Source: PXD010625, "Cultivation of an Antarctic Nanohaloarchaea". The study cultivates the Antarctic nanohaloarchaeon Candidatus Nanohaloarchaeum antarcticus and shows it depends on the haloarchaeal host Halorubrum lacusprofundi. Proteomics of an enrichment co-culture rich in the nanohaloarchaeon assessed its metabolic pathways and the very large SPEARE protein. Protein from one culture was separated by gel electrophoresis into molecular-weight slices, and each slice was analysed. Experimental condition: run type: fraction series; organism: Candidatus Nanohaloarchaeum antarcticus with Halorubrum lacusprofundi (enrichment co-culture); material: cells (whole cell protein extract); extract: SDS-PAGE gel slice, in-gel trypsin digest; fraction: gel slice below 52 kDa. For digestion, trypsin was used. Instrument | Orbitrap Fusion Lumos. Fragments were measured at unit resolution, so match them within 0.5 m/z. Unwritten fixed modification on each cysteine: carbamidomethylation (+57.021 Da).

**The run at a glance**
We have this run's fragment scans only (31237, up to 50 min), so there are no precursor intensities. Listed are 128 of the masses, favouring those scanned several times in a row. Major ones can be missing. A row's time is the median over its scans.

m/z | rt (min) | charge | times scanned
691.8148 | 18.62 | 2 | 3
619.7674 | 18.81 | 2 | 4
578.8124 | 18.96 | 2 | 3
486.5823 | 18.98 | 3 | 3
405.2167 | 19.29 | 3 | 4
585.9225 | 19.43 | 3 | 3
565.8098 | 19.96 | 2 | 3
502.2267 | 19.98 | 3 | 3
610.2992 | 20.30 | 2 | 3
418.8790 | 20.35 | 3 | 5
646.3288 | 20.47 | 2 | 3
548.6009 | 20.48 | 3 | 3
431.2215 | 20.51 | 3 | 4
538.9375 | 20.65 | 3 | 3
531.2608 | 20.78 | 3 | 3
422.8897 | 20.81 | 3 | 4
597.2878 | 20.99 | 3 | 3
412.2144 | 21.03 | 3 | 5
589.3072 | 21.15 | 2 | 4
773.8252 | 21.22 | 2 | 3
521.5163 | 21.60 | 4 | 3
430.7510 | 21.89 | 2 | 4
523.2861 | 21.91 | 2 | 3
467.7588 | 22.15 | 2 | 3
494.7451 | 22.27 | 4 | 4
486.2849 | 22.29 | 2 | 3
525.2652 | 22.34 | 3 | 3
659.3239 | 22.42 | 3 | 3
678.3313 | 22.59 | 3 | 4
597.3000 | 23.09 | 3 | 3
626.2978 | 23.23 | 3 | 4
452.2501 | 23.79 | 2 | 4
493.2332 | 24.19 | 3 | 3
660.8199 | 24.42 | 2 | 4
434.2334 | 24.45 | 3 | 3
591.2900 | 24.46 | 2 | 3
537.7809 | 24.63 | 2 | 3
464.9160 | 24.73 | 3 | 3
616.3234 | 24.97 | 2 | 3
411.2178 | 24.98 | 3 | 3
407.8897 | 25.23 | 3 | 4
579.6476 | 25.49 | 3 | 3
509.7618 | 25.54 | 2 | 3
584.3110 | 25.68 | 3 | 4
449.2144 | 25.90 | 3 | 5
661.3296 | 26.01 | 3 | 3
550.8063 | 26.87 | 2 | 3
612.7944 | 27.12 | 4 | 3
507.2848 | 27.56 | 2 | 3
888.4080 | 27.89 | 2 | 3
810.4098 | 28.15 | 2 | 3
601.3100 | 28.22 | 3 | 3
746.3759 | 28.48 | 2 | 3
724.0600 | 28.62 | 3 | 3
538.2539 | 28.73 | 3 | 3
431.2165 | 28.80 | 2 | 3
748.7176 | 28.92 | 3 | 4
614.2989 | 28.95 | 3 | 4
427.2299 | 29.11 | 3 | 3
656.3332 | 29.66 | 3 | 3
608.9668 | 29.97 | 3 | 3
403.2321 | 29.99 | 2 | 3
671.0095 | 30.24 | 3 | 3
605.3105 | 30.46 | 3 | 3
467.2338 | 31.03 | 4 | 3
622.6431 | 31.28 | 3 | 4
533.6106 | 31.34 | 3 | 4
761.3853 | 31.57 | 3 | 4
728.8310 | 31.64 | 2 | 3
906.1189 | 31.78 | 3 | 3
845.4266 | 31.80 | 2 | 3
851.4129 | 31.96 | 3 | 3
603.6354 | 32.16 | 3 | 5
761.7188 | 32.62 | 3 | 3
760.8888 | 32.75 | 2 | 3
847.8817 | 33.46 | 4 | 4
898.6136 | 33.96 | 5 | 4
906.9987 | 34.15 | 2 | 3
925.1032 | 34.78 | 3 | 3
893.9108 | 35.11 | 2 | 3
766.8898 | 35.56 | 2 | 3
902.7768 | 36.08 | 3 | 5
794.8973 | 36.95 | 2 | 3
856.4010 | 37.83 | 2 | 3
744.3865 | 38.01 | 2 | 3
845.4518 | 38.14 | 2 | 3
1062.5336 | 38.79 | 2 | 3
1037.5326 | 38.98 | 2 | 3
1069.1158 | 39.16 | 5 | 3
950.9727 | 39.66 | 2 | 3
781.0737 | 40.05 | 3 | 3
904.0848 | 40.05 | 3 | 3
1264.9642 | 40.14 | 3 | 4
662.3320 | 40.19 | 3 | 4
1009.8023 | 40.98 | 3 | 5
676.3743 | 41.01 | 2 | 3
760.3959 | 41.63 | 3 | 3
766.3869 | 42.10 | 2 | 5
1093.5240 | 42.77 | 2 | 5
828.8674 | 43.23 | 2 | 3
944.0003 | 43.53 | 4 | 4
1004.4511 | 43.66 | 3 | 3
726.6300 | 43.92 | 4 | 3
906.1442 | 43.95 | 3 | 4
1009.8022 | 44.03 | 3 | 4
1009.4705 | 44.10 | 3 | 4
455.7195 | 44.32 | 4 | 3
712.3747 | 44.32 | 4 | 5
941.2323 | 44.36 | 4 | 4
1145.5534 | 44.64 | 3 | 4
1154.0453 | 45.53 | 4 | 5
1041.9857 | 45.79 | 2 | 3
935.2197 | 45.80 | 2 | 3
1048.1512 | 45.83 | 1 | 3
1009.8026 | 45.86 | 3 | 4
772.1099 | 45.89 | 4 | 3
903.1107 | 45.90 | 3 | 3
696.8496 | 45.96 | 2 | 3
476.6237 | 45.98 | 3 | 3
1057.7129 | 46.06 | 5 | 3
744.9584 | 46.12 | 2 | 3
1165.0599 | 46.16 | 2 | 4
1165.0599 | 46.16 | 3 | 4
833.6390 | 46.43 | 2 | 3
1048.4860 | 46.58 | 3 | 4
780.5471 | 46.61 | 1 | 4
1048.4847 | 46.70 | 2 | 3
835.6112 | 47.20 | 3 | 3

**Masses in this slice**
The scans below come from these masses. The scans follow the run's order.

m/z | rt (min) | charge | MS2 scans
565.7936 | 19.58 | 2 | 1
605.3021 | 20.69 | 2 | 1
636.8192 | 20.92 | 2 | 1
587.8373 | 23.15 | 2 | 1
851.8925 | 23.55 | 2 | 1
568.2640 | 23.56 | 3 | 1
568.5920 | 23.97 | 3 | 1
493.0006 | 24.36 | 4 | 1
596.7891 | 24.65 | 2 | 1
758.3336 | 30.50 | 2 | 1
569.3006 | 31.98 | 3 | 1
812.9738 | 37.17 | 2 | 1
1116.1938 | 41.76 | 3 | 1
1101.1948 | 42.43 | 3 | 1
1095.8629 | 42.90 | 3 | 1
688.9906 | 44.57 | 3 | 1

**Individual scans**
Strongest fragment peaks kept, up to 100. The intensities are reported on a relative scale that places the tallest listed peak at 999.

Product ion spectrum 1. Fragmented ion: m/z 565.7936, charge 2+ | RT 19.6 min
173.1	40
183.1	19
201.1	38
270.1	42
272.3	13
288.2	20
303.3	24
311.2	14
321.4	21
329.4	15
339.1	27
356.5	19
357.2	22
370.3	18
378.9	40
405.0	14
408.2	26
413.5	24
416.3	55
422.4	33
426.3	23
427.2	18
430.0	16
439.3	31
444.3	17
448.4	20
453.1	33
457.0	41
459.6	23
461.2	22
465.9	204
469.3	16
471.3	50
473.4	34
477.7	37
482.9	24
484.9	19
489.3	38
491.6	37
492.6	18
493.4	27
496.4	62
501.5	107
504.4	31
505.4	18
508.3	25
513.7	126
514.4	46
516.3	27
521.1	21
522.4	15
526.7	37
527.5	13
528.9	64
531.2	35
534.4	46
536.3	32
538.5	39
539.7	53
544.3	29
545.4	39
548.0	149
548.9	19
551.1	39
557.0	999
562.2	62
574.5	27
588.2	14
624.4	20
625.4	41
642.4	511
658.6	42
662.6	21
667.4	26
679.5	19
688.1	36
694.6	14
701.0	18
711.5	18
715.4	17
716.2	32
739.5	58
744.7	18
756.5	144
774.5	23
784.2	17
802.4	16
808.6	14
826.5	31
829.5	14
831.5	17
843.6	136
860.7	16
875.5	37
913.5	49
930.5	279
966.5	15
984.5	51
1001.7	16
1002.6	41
Rank 1: EASSNPELRK (0.99)
Assignments: 173.1 [a2], 201.1 [b2], 270.1 [b3-H2O], 288.2 [b3], 303.3 [y2], 357.2 [b4-H2O], 416.3 [y3], 461.2 [a5], 465.9 [y8^2], 471.3 [b5-H2O], 489.3 [b5], 501.5 [y9^2], 545.4 [y4], 557.0 [precursor-H2O^2], 624.4 [y5-H2O], 625.4 [y5-NH3], 642.4 [y5], 739.5 [y6-NH3], 756.5 [y6], 826.5 [y7-NH3], 843.6 [y7], 913.5 [y8-NH3], 930.5 [y8]

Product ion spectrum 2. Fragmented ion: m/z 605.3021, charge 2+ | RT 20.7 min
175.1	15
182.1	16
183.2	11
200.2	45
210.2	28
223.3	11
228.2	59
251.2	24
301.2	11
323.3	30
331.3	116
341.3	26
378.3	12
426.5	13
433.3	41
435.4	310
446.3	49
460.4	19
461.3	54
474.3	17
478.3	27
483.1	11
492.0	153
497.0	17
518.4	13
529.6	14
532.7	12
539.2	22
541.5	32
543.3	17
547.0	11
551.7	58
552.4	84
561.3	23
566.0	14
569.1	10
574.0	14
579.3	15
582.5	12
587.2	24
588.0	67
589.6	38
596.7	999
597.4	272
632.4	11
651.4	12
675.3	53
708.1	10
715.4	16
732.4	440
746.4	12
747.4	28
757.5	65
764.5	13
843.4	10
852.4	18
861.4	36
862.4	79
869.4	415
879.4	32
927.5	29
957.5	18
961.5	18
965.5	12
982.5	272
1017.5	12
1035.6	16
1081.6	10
Rank 1: QVIHGNDDVGR (0.99)
Assignments: 200.2 [a2], 210.2 [b2-H2O], 228.2 [b2], 323.3 [b3-H2O], 331.3 [y3], 341.3 [b3], 435.4 [y8^2], 446.3 [y4], 461.3 [b4-NH3], 478.3 [b4], 492.0 [y9^2], 541.5 [y10^2], 561.3 [y5], 596.7 [precursor-H2O^2], 675.3 [y6], 732.4 [y7], 747.4 [b7-NH3], 861.4 [b8-H2O], 862.4 [b8-NH3], 869.4 [y8], 879.4 [b8], 982.5 [y9]

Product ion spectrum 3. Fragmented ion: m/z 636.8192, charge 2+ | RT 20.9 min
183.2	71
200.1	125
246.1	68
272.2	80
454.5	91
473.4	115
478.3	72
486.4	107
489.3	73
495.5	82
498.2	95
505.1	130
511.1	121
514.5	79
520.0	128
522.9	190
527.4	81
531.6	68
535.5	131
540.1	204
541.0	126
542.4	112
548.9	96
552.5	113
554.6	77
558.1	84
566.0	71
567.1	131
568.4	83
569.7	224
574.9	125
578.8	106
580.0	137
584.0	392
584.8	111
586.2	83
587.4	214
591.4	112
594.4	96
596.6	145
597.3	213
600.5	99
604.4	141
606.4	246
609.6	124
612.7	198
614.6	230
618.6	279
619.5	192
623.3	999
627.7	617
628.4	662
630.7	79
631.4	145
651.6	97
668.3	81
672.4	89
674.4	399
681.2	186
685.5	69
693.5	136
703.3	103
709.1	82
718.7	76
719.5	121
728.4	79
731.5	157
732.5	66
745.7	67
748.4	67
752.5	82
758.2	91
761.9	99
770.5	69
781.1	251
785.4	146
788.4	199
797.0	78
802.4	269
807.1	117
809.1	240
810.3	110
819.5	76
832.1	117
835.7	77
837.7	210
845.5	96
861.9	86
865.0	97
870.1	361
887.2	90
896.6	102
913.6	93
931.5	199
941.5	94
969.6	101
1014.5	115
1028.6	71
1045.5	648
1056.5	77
Rank 1: QVNEQSNNIAR (0.99)
Assignments: 200.1 [a2], 246.1 [y2], 473.4 [y4], 587.4 [y5], 627.7 [precursor-H2O^2], 668.3 [b6-H2O], 674.4 [y6], 785.4 [y7-NH3], 802.4 [y7], 931.5 [y8], 1028.6 [y9-NH3], 1045.5 [y9]

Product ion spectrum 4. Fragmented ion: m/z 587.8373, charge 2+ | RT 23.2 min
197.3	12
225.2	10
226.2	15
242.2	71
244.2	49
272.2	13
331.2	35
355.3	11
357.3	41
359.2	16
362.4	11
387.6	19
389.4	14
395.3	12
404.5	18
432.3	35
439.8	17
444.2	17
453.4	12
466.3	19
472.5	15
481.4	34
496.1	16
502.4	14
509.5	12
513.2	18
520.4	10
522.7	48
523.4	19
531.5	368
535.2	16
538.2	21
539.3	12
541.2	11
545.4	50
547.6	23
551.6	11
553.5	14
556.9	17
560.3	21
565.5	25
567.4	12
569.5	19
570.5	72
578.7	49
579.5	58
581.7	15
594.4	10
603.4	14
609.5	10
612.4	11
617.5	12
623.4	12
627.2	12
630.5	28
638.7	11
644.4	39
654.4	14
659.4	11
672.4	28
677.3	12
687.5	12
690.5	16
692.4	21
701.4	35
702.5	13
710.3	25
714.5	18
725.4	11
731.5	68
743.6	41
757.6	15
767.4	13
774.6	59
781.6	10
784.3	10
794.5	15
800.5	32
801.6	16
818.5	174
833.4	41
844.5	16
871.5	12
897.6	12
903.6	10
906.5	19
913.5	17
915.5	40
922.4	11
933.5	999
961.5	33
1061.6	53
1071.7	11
Rank 1: LKDSSVITSPK (0.99)
Assignments: 242.2 [b2], 244.2 [y2], 331.2 [y3], 357.3 [b3], 432.3 [y4], 531.5 [y10^2], 545.4 [y5], 644.4 [y6], 731.5 [y7], 743.6 [b7], 800.5 [y8-H2O], 801.6 [y8-H2O iso1], 818.5 [y8], 915.5 [y9-H2O], 933.5 [y9], 1061.6 [y10]

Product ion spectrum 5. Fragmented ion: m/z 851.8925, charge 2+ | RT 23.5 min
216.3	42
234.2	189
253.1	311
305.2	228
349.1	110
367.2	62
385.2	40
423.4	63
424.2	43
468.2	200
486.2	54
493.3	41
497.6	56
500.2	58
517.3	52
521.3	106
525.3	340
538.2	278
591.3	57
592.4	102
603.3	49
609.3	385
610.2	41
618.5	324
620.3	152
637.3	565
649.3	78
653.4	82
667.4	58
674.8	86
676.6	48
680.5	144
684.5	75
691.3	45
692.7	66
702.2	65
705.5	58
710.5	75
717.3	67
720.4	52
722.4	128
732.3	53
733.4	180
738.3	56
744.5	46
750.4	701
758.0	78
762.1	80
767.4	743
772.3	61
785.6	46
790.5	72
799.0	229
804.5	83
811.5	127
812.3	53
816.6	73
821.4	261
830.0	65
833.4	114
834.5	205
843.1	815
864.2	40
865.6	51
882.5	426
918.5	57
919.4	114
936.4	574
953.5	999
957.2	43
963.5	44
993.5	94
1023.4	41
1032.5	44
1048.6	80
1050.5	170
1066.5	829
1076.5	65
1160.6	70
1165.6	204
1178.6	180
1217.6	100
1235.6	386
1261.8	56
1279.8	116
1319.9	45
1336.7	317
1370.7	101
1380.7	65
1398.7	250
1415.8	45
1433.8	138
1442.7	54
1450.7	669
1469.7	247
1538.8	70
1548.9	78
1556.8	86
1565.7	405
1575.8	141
Rank 1: HDNGNVIADGGQGYASK (0.99)
Assignments: 234.2 [y2], 253.1 [b2], 305.2 [y3], 349.1 [b3-H2O], 367.2 [b3], 424.2 [b4], 468.2 [y4], 521.3 [b5-NH3], 525.3 [y5], 538.2 [b5], 609.3 [a6], 618.5 [b13^2], 620.3 [b6-NH3], 637.3 [b6], 653.4 [y6], 710.5 [y7], 722.4 [a7], 732.3 [b7-H2O], 733.4 [b7-NH3], 750.4 [b7], 767.4 [y8], 804.5 [b8-NH3], 821.4 [b8], 843.1 [precursor-H2O^2], 882.5 [y9], 918.5 [b9-H2O], 919.4 [b9-NH3], 936.4 [b9], 953.5 [y10], 993.5 [b10], 1032.5 [b11-H2O], 1048.6 [y11-H2O], 1050.5 [b11], 1066.5 [y11], 1160.6 [b12-H2O], 1165.6 [y12], 1178.6 [b12], 1217.6 [b13-H2O], 1235.6 [b13], 1261.8 [y13-H2O], 1279.8 [y13], 1336.7 [y14], 1380.7 [b14-H2O], 1398.7 [b14], 1450.7 [y15], 1469.7 [b15], 1556.8 [b16], 1565.7 [y16]

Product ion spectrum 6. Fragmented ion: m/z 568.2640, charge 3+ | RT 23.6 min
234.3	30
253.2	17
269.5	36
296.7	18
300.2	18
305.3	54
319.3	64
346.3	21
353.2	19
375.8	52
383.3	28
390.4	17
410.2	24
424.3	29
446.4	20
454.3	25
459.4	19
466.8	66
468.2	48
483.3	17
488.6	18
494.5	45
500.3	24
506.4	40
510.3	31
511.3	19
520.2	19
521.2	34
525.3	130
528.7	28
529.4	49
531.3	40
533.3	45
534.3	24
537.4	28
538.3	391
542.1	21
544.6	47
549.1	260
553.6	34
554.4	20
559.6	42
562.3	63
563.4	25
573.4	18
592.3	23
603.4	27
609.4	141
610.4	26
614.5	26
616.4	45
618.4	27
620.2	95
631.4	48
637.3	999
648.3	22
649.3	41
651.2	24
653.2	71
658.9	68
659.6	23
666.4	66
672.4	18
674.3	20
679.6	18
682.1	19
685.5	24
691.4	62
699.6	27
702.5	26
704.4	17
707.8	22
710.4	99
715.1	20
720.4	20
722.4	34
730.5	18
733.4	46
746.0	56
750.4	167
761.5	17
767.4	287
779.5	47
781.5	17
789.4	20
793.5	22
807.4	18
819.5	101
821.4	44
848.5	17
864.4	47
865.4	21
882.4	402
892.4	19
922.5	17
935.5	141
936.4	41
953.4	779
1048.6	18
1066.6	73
The same neutral mass as scan 5, in a different charge state and at about the same time. The peaks in common include scan 5's y2, y3, y5, y7, y8, y9, y10 and y11.
Rank 1: HDNGNVIADGGQGYASK (0.99)
Assignments: 234.3 [y2], 305.3 [y3], 521.2 [b5-NH3], 525.3 [y5], 538.3 [b5], 609.4 [b13-H2O^2 or a6], 620.2 [b6-NH3], 637.3 [b6], 710.4 [y7], 733.4 [b7-NH3], 750.4 [b7], 767.4 [y8], 821.4 [b8], 882.4 [y9], 935.5 [y10-H2O], 953.4 [y10], 1066.6 [y11]

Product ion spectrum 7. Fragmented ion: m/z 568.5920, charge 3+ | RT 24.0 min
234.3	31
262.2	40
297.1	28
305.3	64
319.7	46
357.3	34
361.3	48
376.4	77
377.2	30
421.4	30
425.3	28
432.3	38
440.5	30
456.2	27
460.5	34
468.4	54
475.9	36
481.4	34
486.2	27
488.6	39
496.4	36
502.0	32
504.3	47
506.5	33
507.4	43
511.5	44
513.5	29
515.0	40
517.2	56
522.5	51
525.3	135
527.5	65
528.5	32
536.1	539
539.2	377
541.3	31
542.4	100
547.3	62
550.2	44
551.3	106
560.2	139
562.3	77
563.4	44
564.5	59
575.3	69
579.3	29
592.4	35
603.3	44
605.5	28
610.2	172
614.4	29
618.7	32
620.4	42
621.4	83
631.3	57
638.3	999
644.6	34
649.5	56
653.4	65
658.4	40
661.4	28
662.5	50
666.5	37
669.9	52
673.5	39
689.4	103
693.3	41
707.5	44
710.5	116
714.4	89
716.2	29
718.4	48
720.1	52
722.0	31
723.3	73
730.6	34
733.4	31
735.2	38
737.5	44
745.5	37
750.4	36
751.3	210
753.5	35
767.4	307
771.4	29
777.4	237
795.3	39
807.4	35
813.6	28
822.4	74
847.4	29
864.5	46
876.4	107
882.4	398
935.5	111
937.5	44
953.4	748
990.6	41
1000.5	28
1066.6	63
Relative to scan 5, the neutral mass is about 0.98 Da heavier. Shared peaks include that scan's y2, y5, y6, y7, y8, y9, y10 and y11.
Rank 1: HDN(+0.98)GNVIADGGQGYASK (0.80) or HDNGN(+0.98)VIADGGQGYASK (0.10)
Positional isomers that this scan does not fully resolve.
Assignments (top candidate): 234.3 [y2], 525.3 [y5], 539.2 [b5], 638.3 [b6], 653.4 [y6], 710.5 [y7], 751.3 [b7], 767.4 [y8], 822.4 [b8], 882.4 [y9], 935.5 [y10-H2O], 937.5 [b9], 953.4 [y10], 1066.6 [y11]

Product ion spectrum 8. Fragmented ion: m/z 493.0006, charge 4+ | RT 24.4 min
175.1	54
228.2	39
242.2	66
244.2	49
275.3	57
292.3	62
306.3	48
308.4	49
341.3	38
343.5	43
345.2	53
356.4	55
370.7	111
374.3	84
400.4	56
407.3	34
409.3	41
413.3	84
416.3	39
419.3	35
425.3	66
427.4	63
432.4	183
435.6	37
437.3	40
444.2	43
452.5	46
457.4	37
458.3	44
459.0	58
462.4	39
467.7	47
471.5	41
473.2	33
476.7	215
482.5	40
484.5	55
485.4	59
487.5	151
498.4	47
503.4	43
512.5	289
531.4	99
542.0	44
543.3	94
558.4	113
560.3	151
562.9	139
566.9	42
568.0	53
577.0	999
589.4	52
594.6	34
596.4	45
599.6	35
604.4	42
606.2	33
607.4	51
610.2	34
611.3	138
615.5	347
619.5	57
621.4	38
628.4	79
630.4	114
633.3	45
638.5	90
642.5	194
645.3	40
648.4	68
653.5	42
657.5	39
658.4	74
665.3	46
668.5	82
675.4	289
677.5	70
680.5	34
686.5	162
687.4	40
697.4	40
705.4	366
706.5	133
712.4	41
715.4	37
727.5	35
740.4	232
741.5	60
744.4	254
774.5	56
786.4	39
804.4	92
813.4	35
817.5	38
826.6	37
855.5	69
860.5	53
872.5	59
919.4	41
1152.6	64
Rank 1: no confident match

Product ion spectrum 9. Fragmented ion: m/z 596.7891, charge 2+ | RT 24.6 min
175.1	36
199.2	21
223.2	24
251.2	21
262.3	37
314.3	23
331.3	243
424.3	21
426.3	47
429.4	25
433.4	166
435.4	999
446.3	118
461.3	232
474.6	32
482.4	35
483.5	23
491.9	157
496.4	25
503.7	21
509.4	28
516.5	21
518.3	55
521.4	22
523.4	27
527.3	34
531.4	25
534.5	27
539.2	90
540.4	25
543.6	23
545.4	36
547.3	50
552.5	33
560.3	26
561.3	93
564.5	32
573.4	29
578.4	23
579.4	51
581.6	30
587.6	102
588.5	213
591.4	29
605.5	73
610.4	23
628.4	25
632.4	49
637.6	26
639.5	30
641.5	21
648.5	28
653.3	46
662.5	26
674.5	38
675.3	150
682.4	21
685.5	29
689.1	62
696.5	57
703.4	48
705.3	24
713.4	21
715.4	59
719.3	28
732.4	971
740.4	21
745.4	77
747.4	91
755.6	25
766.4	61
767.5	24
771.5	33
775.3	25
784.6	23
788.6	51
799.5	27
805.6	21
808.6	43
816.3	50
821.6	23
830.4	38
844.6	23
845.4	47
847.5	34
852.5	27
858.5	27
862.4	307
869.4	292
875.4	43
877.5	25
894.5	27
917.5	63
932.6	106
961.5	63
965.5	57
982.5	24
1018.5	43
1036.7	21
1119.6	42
Relative to scan 2, this peptide measures about 17.03 Da lighter. Recurring here: scan 2's y4, y5, y6, y7, y8, y8^2, y9 and y9^2. Shifted by that mass: that scan's b4 to 461.3, b8 to 862.4.
Rank 1: (-17.03)-QVIHGNDDVGR (0.99)
Assignments: 175.1 [y1], 331.3 [y3], 433.4 [a4], 435.4 [y8^2], 446.3 [y4], 461.3 [b4], 491.9 [y9^2], 518.3 [b5], 561.3 [y5], 587.6 [precursor-H2O^2], 632.4 [b6], 675.3 [y6], 732.4 [y7], 747.4 [b7], 845.4 [b8-NH3], 862.4 [b8], 869.4 [y8], 961.5 [b9], 965.5 [y9-NH3], 982.5 [y9], 1018.5 [b10]

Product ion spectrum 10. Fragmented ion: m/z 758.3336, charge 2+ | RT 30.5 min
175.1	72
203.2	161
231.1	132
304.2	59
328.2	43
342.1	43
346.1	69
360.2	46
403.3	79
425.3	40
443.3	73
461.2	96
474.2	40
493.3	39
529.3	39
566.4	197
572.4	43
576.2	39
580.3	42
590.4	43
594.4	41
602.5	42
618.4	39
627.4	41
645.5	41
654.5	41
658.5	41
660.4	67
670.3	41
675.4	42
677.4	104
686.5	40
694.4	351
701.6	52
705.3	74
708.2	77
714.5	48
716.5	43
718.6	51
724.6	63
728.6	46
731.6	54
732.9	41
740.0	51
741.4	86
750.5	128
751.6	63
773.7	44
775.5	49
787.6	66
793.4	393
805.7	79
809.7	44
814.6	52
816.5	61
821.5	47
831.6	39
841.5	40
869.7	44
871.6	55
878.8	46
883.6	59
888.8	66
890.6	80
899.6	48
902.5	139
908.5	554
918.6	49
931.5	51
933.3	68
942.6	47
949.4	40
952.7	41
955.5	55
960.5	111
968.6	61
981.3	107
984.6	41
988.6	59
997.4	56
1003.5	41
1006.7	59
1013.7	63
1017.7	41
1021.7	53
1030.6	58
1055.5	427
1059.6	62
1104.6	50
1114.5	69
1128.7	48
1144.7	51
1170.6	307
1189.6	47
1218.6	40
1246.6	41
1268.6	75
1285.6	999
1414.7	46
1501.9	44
Rank 1: TEDDFDVQYVER (0.99)
Assignments: 175.1 [y1], 203.2 [a2], 231.1 [b2], 304.2 [y2], 328.2 [b3-H2O], 346.1 [b3], 403.3 [y3], 443.3 [b4-H2O], 461.2 [b4], 566.4 [y4], 580.3 [a5], 677.4 [y5-NH3], 694.4 [y5], 705.3 [b6-H2O], 775.5 [y6-H2O], 793.4 [y6], 908.5 [y7], 933.3 [b8-NH3], 1055.5 [y8], 1170.6 [y9], 1268.6 [y10-NH3], 1285.6 [y10], 1414.7 [y11]

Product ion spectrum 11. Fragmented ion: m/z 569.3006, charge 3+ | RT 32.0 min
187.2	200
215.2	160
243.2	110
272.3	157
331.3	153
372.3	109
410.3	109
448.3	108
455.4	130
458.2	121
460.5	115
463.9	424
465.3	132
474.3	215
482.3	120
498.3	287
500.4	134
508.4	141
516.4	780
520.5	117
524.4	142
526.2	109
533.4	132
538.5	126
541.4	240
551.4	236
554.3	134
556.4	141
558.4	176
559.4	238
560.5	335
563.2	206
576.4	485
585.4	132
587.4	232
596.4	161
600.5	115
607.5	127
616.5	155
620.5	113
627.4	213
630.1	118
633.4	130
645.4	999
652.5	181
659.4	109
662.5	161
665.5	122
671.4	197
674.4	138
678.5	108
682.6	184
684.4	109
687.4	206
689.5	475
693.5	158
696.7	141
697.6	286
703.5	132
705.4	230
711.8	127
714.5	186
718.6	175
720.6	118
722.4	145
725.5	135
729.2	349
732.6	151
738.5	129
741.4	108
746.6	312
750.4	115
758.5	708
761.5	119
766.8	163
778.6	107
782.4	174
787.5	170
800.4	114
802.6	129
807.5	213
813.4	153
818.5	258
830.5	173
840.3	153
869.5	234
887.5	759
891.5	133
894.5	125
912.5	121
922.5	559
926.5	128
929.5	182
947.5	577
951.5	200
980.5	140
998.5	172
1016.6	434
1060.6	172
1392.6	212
Rank 1: SKMTQIEELEGQIAK via the M+1 peak (0.99)
Assignments: 331.3 [y3], 448.3 [b4], 474.3 [b8^2], 498.3 [y5-H2O], 516.4 [y5], 563.2 [precursor-H2O^3], 576.4 [b5], 627.4 [y6-H2O], 645.4 [y6], 689.5 [b6], 758.5 [y7], 818.5 [b7], 887.5 [y8], 929.5 [b8-H2O], 947.5 [b8], 1016.6 [y9], 1060.6 [b9]

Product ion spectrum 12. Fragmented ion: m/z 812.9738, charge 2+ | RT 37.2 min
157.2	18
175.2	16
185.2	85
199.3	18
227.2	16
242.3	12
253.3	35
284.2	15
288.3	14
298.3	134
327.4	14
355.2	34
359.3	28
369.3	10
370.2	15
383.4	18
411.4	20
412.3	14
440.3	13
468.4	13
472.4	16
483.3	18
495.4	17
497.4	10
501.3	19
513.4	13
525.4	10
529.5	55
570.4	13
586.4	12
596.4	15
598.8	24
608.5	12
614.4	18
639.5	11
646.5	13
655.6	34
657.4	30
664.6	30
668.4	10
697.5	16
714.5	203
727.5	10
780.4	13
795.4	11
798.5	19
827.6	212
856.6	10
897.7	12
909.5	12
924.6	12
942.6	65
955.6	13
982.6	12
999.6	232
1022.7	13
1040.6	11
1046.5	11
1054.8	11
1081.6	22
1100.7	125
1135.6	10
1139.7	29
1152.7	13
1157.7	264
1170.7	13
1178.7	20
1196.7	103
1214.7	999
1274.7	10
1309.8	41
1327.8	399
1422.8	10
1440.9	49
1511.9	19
Rank 1: IAILGGTGDIGQGLALR (0.99)
Assignments: 185.2 [b2], 298.3 [b3], 359.3 [y3], 529.5 [y5], 598.8 [y13-H2O^2], 657.4 [y6], 664.6 [y14^2], 714.5 [y7], 827.6 [y8], 942.6 [y9], 999.6 [y10], 1100.7 [y11], 1139.7 [y12-H2O], 1157.7 [y12], 1196.7 [y13-H2O], 1214.7 [y13], 1309.8 [y14-H2O], 1327.8 [y14], 1440.9 [y15]

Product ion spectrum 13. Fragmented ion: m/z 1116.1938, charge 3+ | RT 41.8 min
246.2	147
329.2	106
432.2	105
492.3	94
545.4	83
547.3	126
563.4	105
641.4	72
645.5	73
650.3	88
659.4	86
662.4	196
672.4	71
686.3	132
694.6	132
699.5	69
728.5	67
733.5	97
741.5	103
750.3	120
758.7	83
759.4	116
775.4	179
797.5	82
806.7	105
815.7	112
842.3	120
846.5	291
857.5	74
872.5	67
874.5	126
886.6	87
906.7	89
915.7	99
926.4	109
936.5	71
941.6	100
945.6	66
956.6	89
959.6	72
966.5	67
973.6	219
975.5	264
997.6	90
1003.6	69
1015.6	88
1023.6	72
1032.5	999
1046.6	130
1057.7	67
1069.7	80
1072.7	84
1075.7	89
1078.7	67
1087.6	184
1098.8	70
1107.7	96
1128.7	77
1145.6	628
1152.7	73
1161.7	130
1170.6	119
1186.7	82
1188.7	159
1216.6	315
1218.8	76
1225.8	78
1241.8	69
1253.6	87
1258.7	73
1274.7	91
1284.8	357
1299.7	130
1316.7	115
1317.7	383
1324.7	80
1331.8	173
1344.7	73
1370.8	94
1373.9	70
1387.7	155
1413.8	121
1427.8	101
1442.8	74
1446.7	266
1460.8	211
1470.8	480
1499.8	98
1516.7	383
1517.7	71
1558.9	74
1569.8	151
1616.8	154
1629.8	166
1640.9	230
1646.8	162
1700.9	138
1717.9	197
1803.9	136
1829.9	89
Rank 1: TTAHTFTNVNTQAELAEAETAIGEALDDADAR (0.99)
Assignments: 246.2 [y2], 432.2 [y4], 547.3 [y5], 641.4 [b6-H2O], 659.4 [b6], 662.4 [y6], 694.6 [b13^2], 775.4 [y7], 815.7 [b15^2 or y16-NH3^2], 846.5 [y8], 857.5 [b8-NH3], 874.5 [b8], 906.7 [b17-H2O^2], 915.7 [b17^2], 945.6 [a9], 956.6 [b9-NH3], 973.6 [b9], 975.5 [y9], 1015.6 [b19^2 or y10-NH3], 1032.5 [y10], 1069.7 [b10-H2O], 1087.6 [b10], 1128.7 [y11-NH3], 1145.6 [y11], 1170.6 [b11-H2O], 1186.7 [b23^2], 1188.7 [b11], 1216.6 [y12], 1299.7 [y13-H2O or b12-NH3], 1316.7 [b12], 1317.7 [y13], 1344.7 [y26^2], 1370.8 [b13-NH3], 1387.7 [b13], 1446.7 [y14], 1499.8 [b14-NH3 or y15-H2O], 1516.7 [b14], 1629.8 [b15], 1646.8 [y16], 1700.9 [b16], 1717.9 [y17], 1829.9 [b17]

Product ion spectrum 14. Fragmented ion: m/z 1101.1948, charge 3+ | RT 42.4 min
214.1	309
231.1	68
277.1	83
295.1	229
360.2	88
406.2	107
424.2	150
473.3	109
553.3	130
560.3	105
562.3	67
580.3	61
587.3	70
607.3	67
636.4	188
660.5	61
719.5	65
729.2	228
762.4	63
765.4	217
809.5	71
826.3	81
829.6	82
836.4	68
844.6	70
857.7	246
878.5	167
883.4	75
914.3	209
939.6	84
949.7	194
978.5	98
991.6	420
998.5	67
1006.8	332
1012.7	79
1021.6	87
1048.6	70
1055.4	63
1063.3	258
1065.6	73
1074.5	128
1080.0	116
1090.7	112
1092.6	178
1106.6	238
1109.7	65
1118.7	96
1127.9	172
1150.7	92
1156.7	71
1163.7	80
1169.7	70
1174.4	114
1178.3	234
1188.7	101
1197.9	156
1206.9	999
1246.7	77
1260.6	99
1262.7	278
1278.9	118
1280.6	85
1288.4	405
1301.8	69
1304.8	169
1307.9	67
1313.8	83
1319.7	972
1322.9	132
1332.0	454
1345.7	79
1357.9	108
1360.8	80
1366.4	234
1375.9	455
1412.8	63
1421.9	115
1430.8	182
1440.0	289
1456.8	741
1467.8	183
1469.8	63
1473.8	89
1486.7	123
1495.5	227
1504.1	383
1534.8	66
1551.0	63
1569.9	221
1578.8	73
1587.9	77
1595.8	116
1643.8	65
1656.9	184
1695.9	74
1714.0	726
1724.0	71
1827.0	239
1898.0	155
Rank 1: FM(+15.99)EESSYGTEINALGSLHGGVDLIEYALNR (0.99)
Assignments: 277.1 [b2-H2O], 295.1 [b2], 406.2 [b3-H2O], 424.2 [b3], 473.3 [y4], 553.3 [b4 or y15^3], 636.4 [y5], 660.5 [y12^2], 765.4 [y6], 857.7 [y16^2], 878.5 [y7], 914.3 [y17^2], 949.7 [y18^2], 991.6 [y8], 1006.8 [y19^2], 1063.3 [y20^2], 1106.6 [y9], 1118.7 [y21-H2O^2], 1127.9 [y21^2], 1178.3 [y22^2], 1188.7 [y10-NH3], 1197.9 [y23-H2O^2], 1206.9 [y23^2], 1260.6 [b24-NH3^2 or b24-H2O^2], 1262.7 [y11], 1288.4 [y24^2], 1301.8 [y12-H2O], 1319.7 [y12], 1322.9 [y25-H2O^2], 1332.0 [y25^2], 1366.4 [y26-H2O^2], 1430.8 [y27-H2O^2], 1440.0 [y27^2], 1456.8 [y13], 1504.1 [y28^2], 1569.9 [y14], 1656.9 [y15], 1695.9 [y16-H2O], 1714.0 [y16], 1827.0 [y17], 1898.0 [y18]

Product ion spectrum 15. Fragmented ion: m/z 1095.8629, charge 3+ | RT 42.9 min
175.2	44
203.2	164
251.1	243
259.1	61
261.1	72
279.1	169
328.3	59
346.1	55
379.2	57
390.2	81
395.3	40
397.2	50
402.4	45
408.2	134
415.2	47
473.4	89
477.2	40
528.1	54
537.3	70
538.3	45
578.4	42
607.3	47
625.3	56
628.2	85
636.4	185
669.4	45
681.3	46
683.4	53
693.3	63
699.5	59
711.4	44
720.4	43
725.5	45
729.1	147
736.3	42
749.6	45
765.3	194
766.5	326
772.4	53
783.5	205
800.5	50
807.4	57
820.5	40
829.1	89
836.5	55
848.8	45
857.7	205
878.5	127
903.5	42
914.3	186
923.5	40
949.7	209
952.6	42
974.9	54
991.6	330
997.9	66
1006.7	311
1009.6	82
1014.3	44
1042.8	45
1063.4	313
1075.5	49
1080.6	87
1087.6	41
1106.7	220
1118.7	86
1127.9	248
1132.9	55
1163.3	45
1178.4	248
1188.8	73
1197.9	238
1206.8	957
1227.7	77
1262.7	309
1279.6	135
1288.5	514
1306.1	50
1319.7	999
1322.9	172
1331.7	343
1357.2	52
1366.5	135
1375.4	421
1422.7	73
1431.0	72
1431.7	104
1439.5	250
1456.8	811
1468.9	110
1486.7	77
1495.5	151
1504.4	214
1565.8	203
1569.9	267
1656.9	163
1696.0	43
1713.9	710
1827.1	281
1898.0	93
Against scan 14, this peptide measures about 16.00 Da lighter. The peaks in common include that scan's y19^2, y20^2, y21^2, y22^2, y23^2, y24^2, y25^2 and y28^2. Moved by the same mass: scan 14's b2 to 279.1, b3 to 408.2.
Rank 1: FMEESSYGTEINALGSLHGGVDLIEYALNR (0.99)
Assignments: 175.2 [y1], 251.1 [a2], 261.1 [b2-H2O], 279.1 [b2], 390.2 [b3-H2O], 408.2 [b3], 473.4 [y4], 537.3 [b4], 636.4 [y5], 693.3 [b6-H2O], 711.4 [b6], 729.1 [y13^2], 765.3 [y6], 829.1 [y15^2], 857.7 [y16^2], 878.5 [y7], 914.3 [y17^2], 949.7 [y18^2], 991.6 [y8], 1006.7 [y19^2], 1063.4 [y20^2], 1106.7 [y9], 1118.7 [y21-H2O^2], 1127.9 [y21^2], 1178.4 [y22^2], 1206.8 [y23^2], 1262.7 [y11], 1288.5 [y24^2], 1319.7 [y12], 1322.9 [y25-H2O^2], 1331.7 [y25^2], 1375.4 [y26^2], 1431.7 [a13], 1456.8 [y13], 1504.4 [y28^2], 1569.9 [y14], 1656.9 [y15], 1696.0 [y16-H2O], 1713.9 [y16], 1827.1 [y17], 1898.0 [y18]

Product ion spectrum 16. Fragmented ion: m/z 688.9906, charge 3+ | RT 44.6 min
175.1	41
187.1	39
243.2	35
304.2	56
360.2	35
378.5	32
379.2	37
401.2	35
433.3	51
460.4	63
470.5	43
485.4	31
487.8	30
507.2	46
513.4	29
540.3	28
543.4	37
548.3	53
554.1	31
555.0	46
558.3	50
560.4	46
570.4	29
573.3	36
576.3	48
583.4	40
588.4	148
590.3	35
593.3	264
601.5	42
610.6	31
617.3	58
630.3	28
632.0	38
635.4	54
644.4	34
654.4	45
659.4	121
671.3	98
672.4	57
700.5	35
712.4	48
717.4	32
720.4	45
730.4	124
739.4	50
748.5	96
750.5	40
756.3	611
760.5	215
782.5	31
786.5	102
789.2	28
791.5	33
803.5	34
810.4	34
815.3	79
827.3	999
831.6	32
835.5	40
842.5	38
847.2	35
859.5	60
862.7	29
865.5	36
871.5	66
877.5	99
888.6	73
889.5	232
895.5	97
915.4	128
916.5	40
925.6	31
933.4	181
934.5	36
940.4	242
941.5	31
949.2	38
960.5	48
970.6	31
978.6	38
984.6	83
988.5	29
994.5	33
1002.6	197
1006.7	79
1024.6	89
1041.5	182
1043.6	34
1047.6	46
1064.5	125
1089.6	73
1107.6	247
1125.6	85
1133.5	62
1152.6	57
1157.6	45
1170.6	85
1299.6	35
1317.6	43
Rank 1: FGTLESLFETIAYCEER (0.99)
Assignments: 175.1 [y1], 187.1 [b2-H2O], 304.2 [y2], 401.2 [b4-H2O], 433.3 [y3], 548.3 [b5], 576.3 [y4-NH3], 593.3 [y4], 617.3 [b6-H2O], 635.4 [b6], 659.4 [y10^2], 730.4 [b7-H2O], 748.5 [b7], 756.3 [y5], 810.4 [y6-NH3], 827.3 [y6], 877.5 [b8-H2O], 895.5 [b8], 940.4 [y7], 941.5 [y7 iso1], 1024.6 [b9], 1041.5 [y8], 1107.6 [b10-H2O], 1125.6 [b10], 1170.6 [y9], 1317.6 [y10]

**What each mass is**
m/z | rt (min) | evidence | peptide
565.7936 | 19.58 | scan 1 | EASSNPELRK
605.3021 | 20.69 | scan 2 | QVIHGNDDVGR
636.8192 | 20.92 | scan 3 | QVNEQSNNIAR
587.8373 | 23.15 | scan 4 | LKDSSVITSPK
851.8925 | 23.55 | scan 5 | HDNGNVIADGGQGYASK
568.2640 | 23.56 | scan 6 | HDNGNVIADGGQGYASK
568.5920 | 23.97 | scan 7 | HDN(+0.98)GNVIADGGQGYASK (site uncertain)
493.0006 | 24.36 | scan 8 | not assigned
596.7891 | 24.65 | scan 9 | (-17.03)-QVIHGNDDVGR
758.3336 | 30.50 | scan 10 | TEDDFDVQYVER
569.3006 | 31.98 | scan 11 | SKMTQIEELEGQIAK via the M+1 peak
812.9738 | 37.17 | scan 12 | IAILGGTGDIGQGLALR
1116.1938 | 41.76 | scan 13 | TTAHTFTNVNTQAELAEAETAIGEALDDADAR
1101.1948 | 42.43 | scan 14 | FM(+15.99)EESSYGTEINALGSLHGGVDLIEYALNR
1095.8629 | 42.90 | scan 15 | FMEESSYGTEINALGSLHGGVDLIEYALNR
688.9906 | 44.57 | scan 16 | FGTLESLFETIAYCEER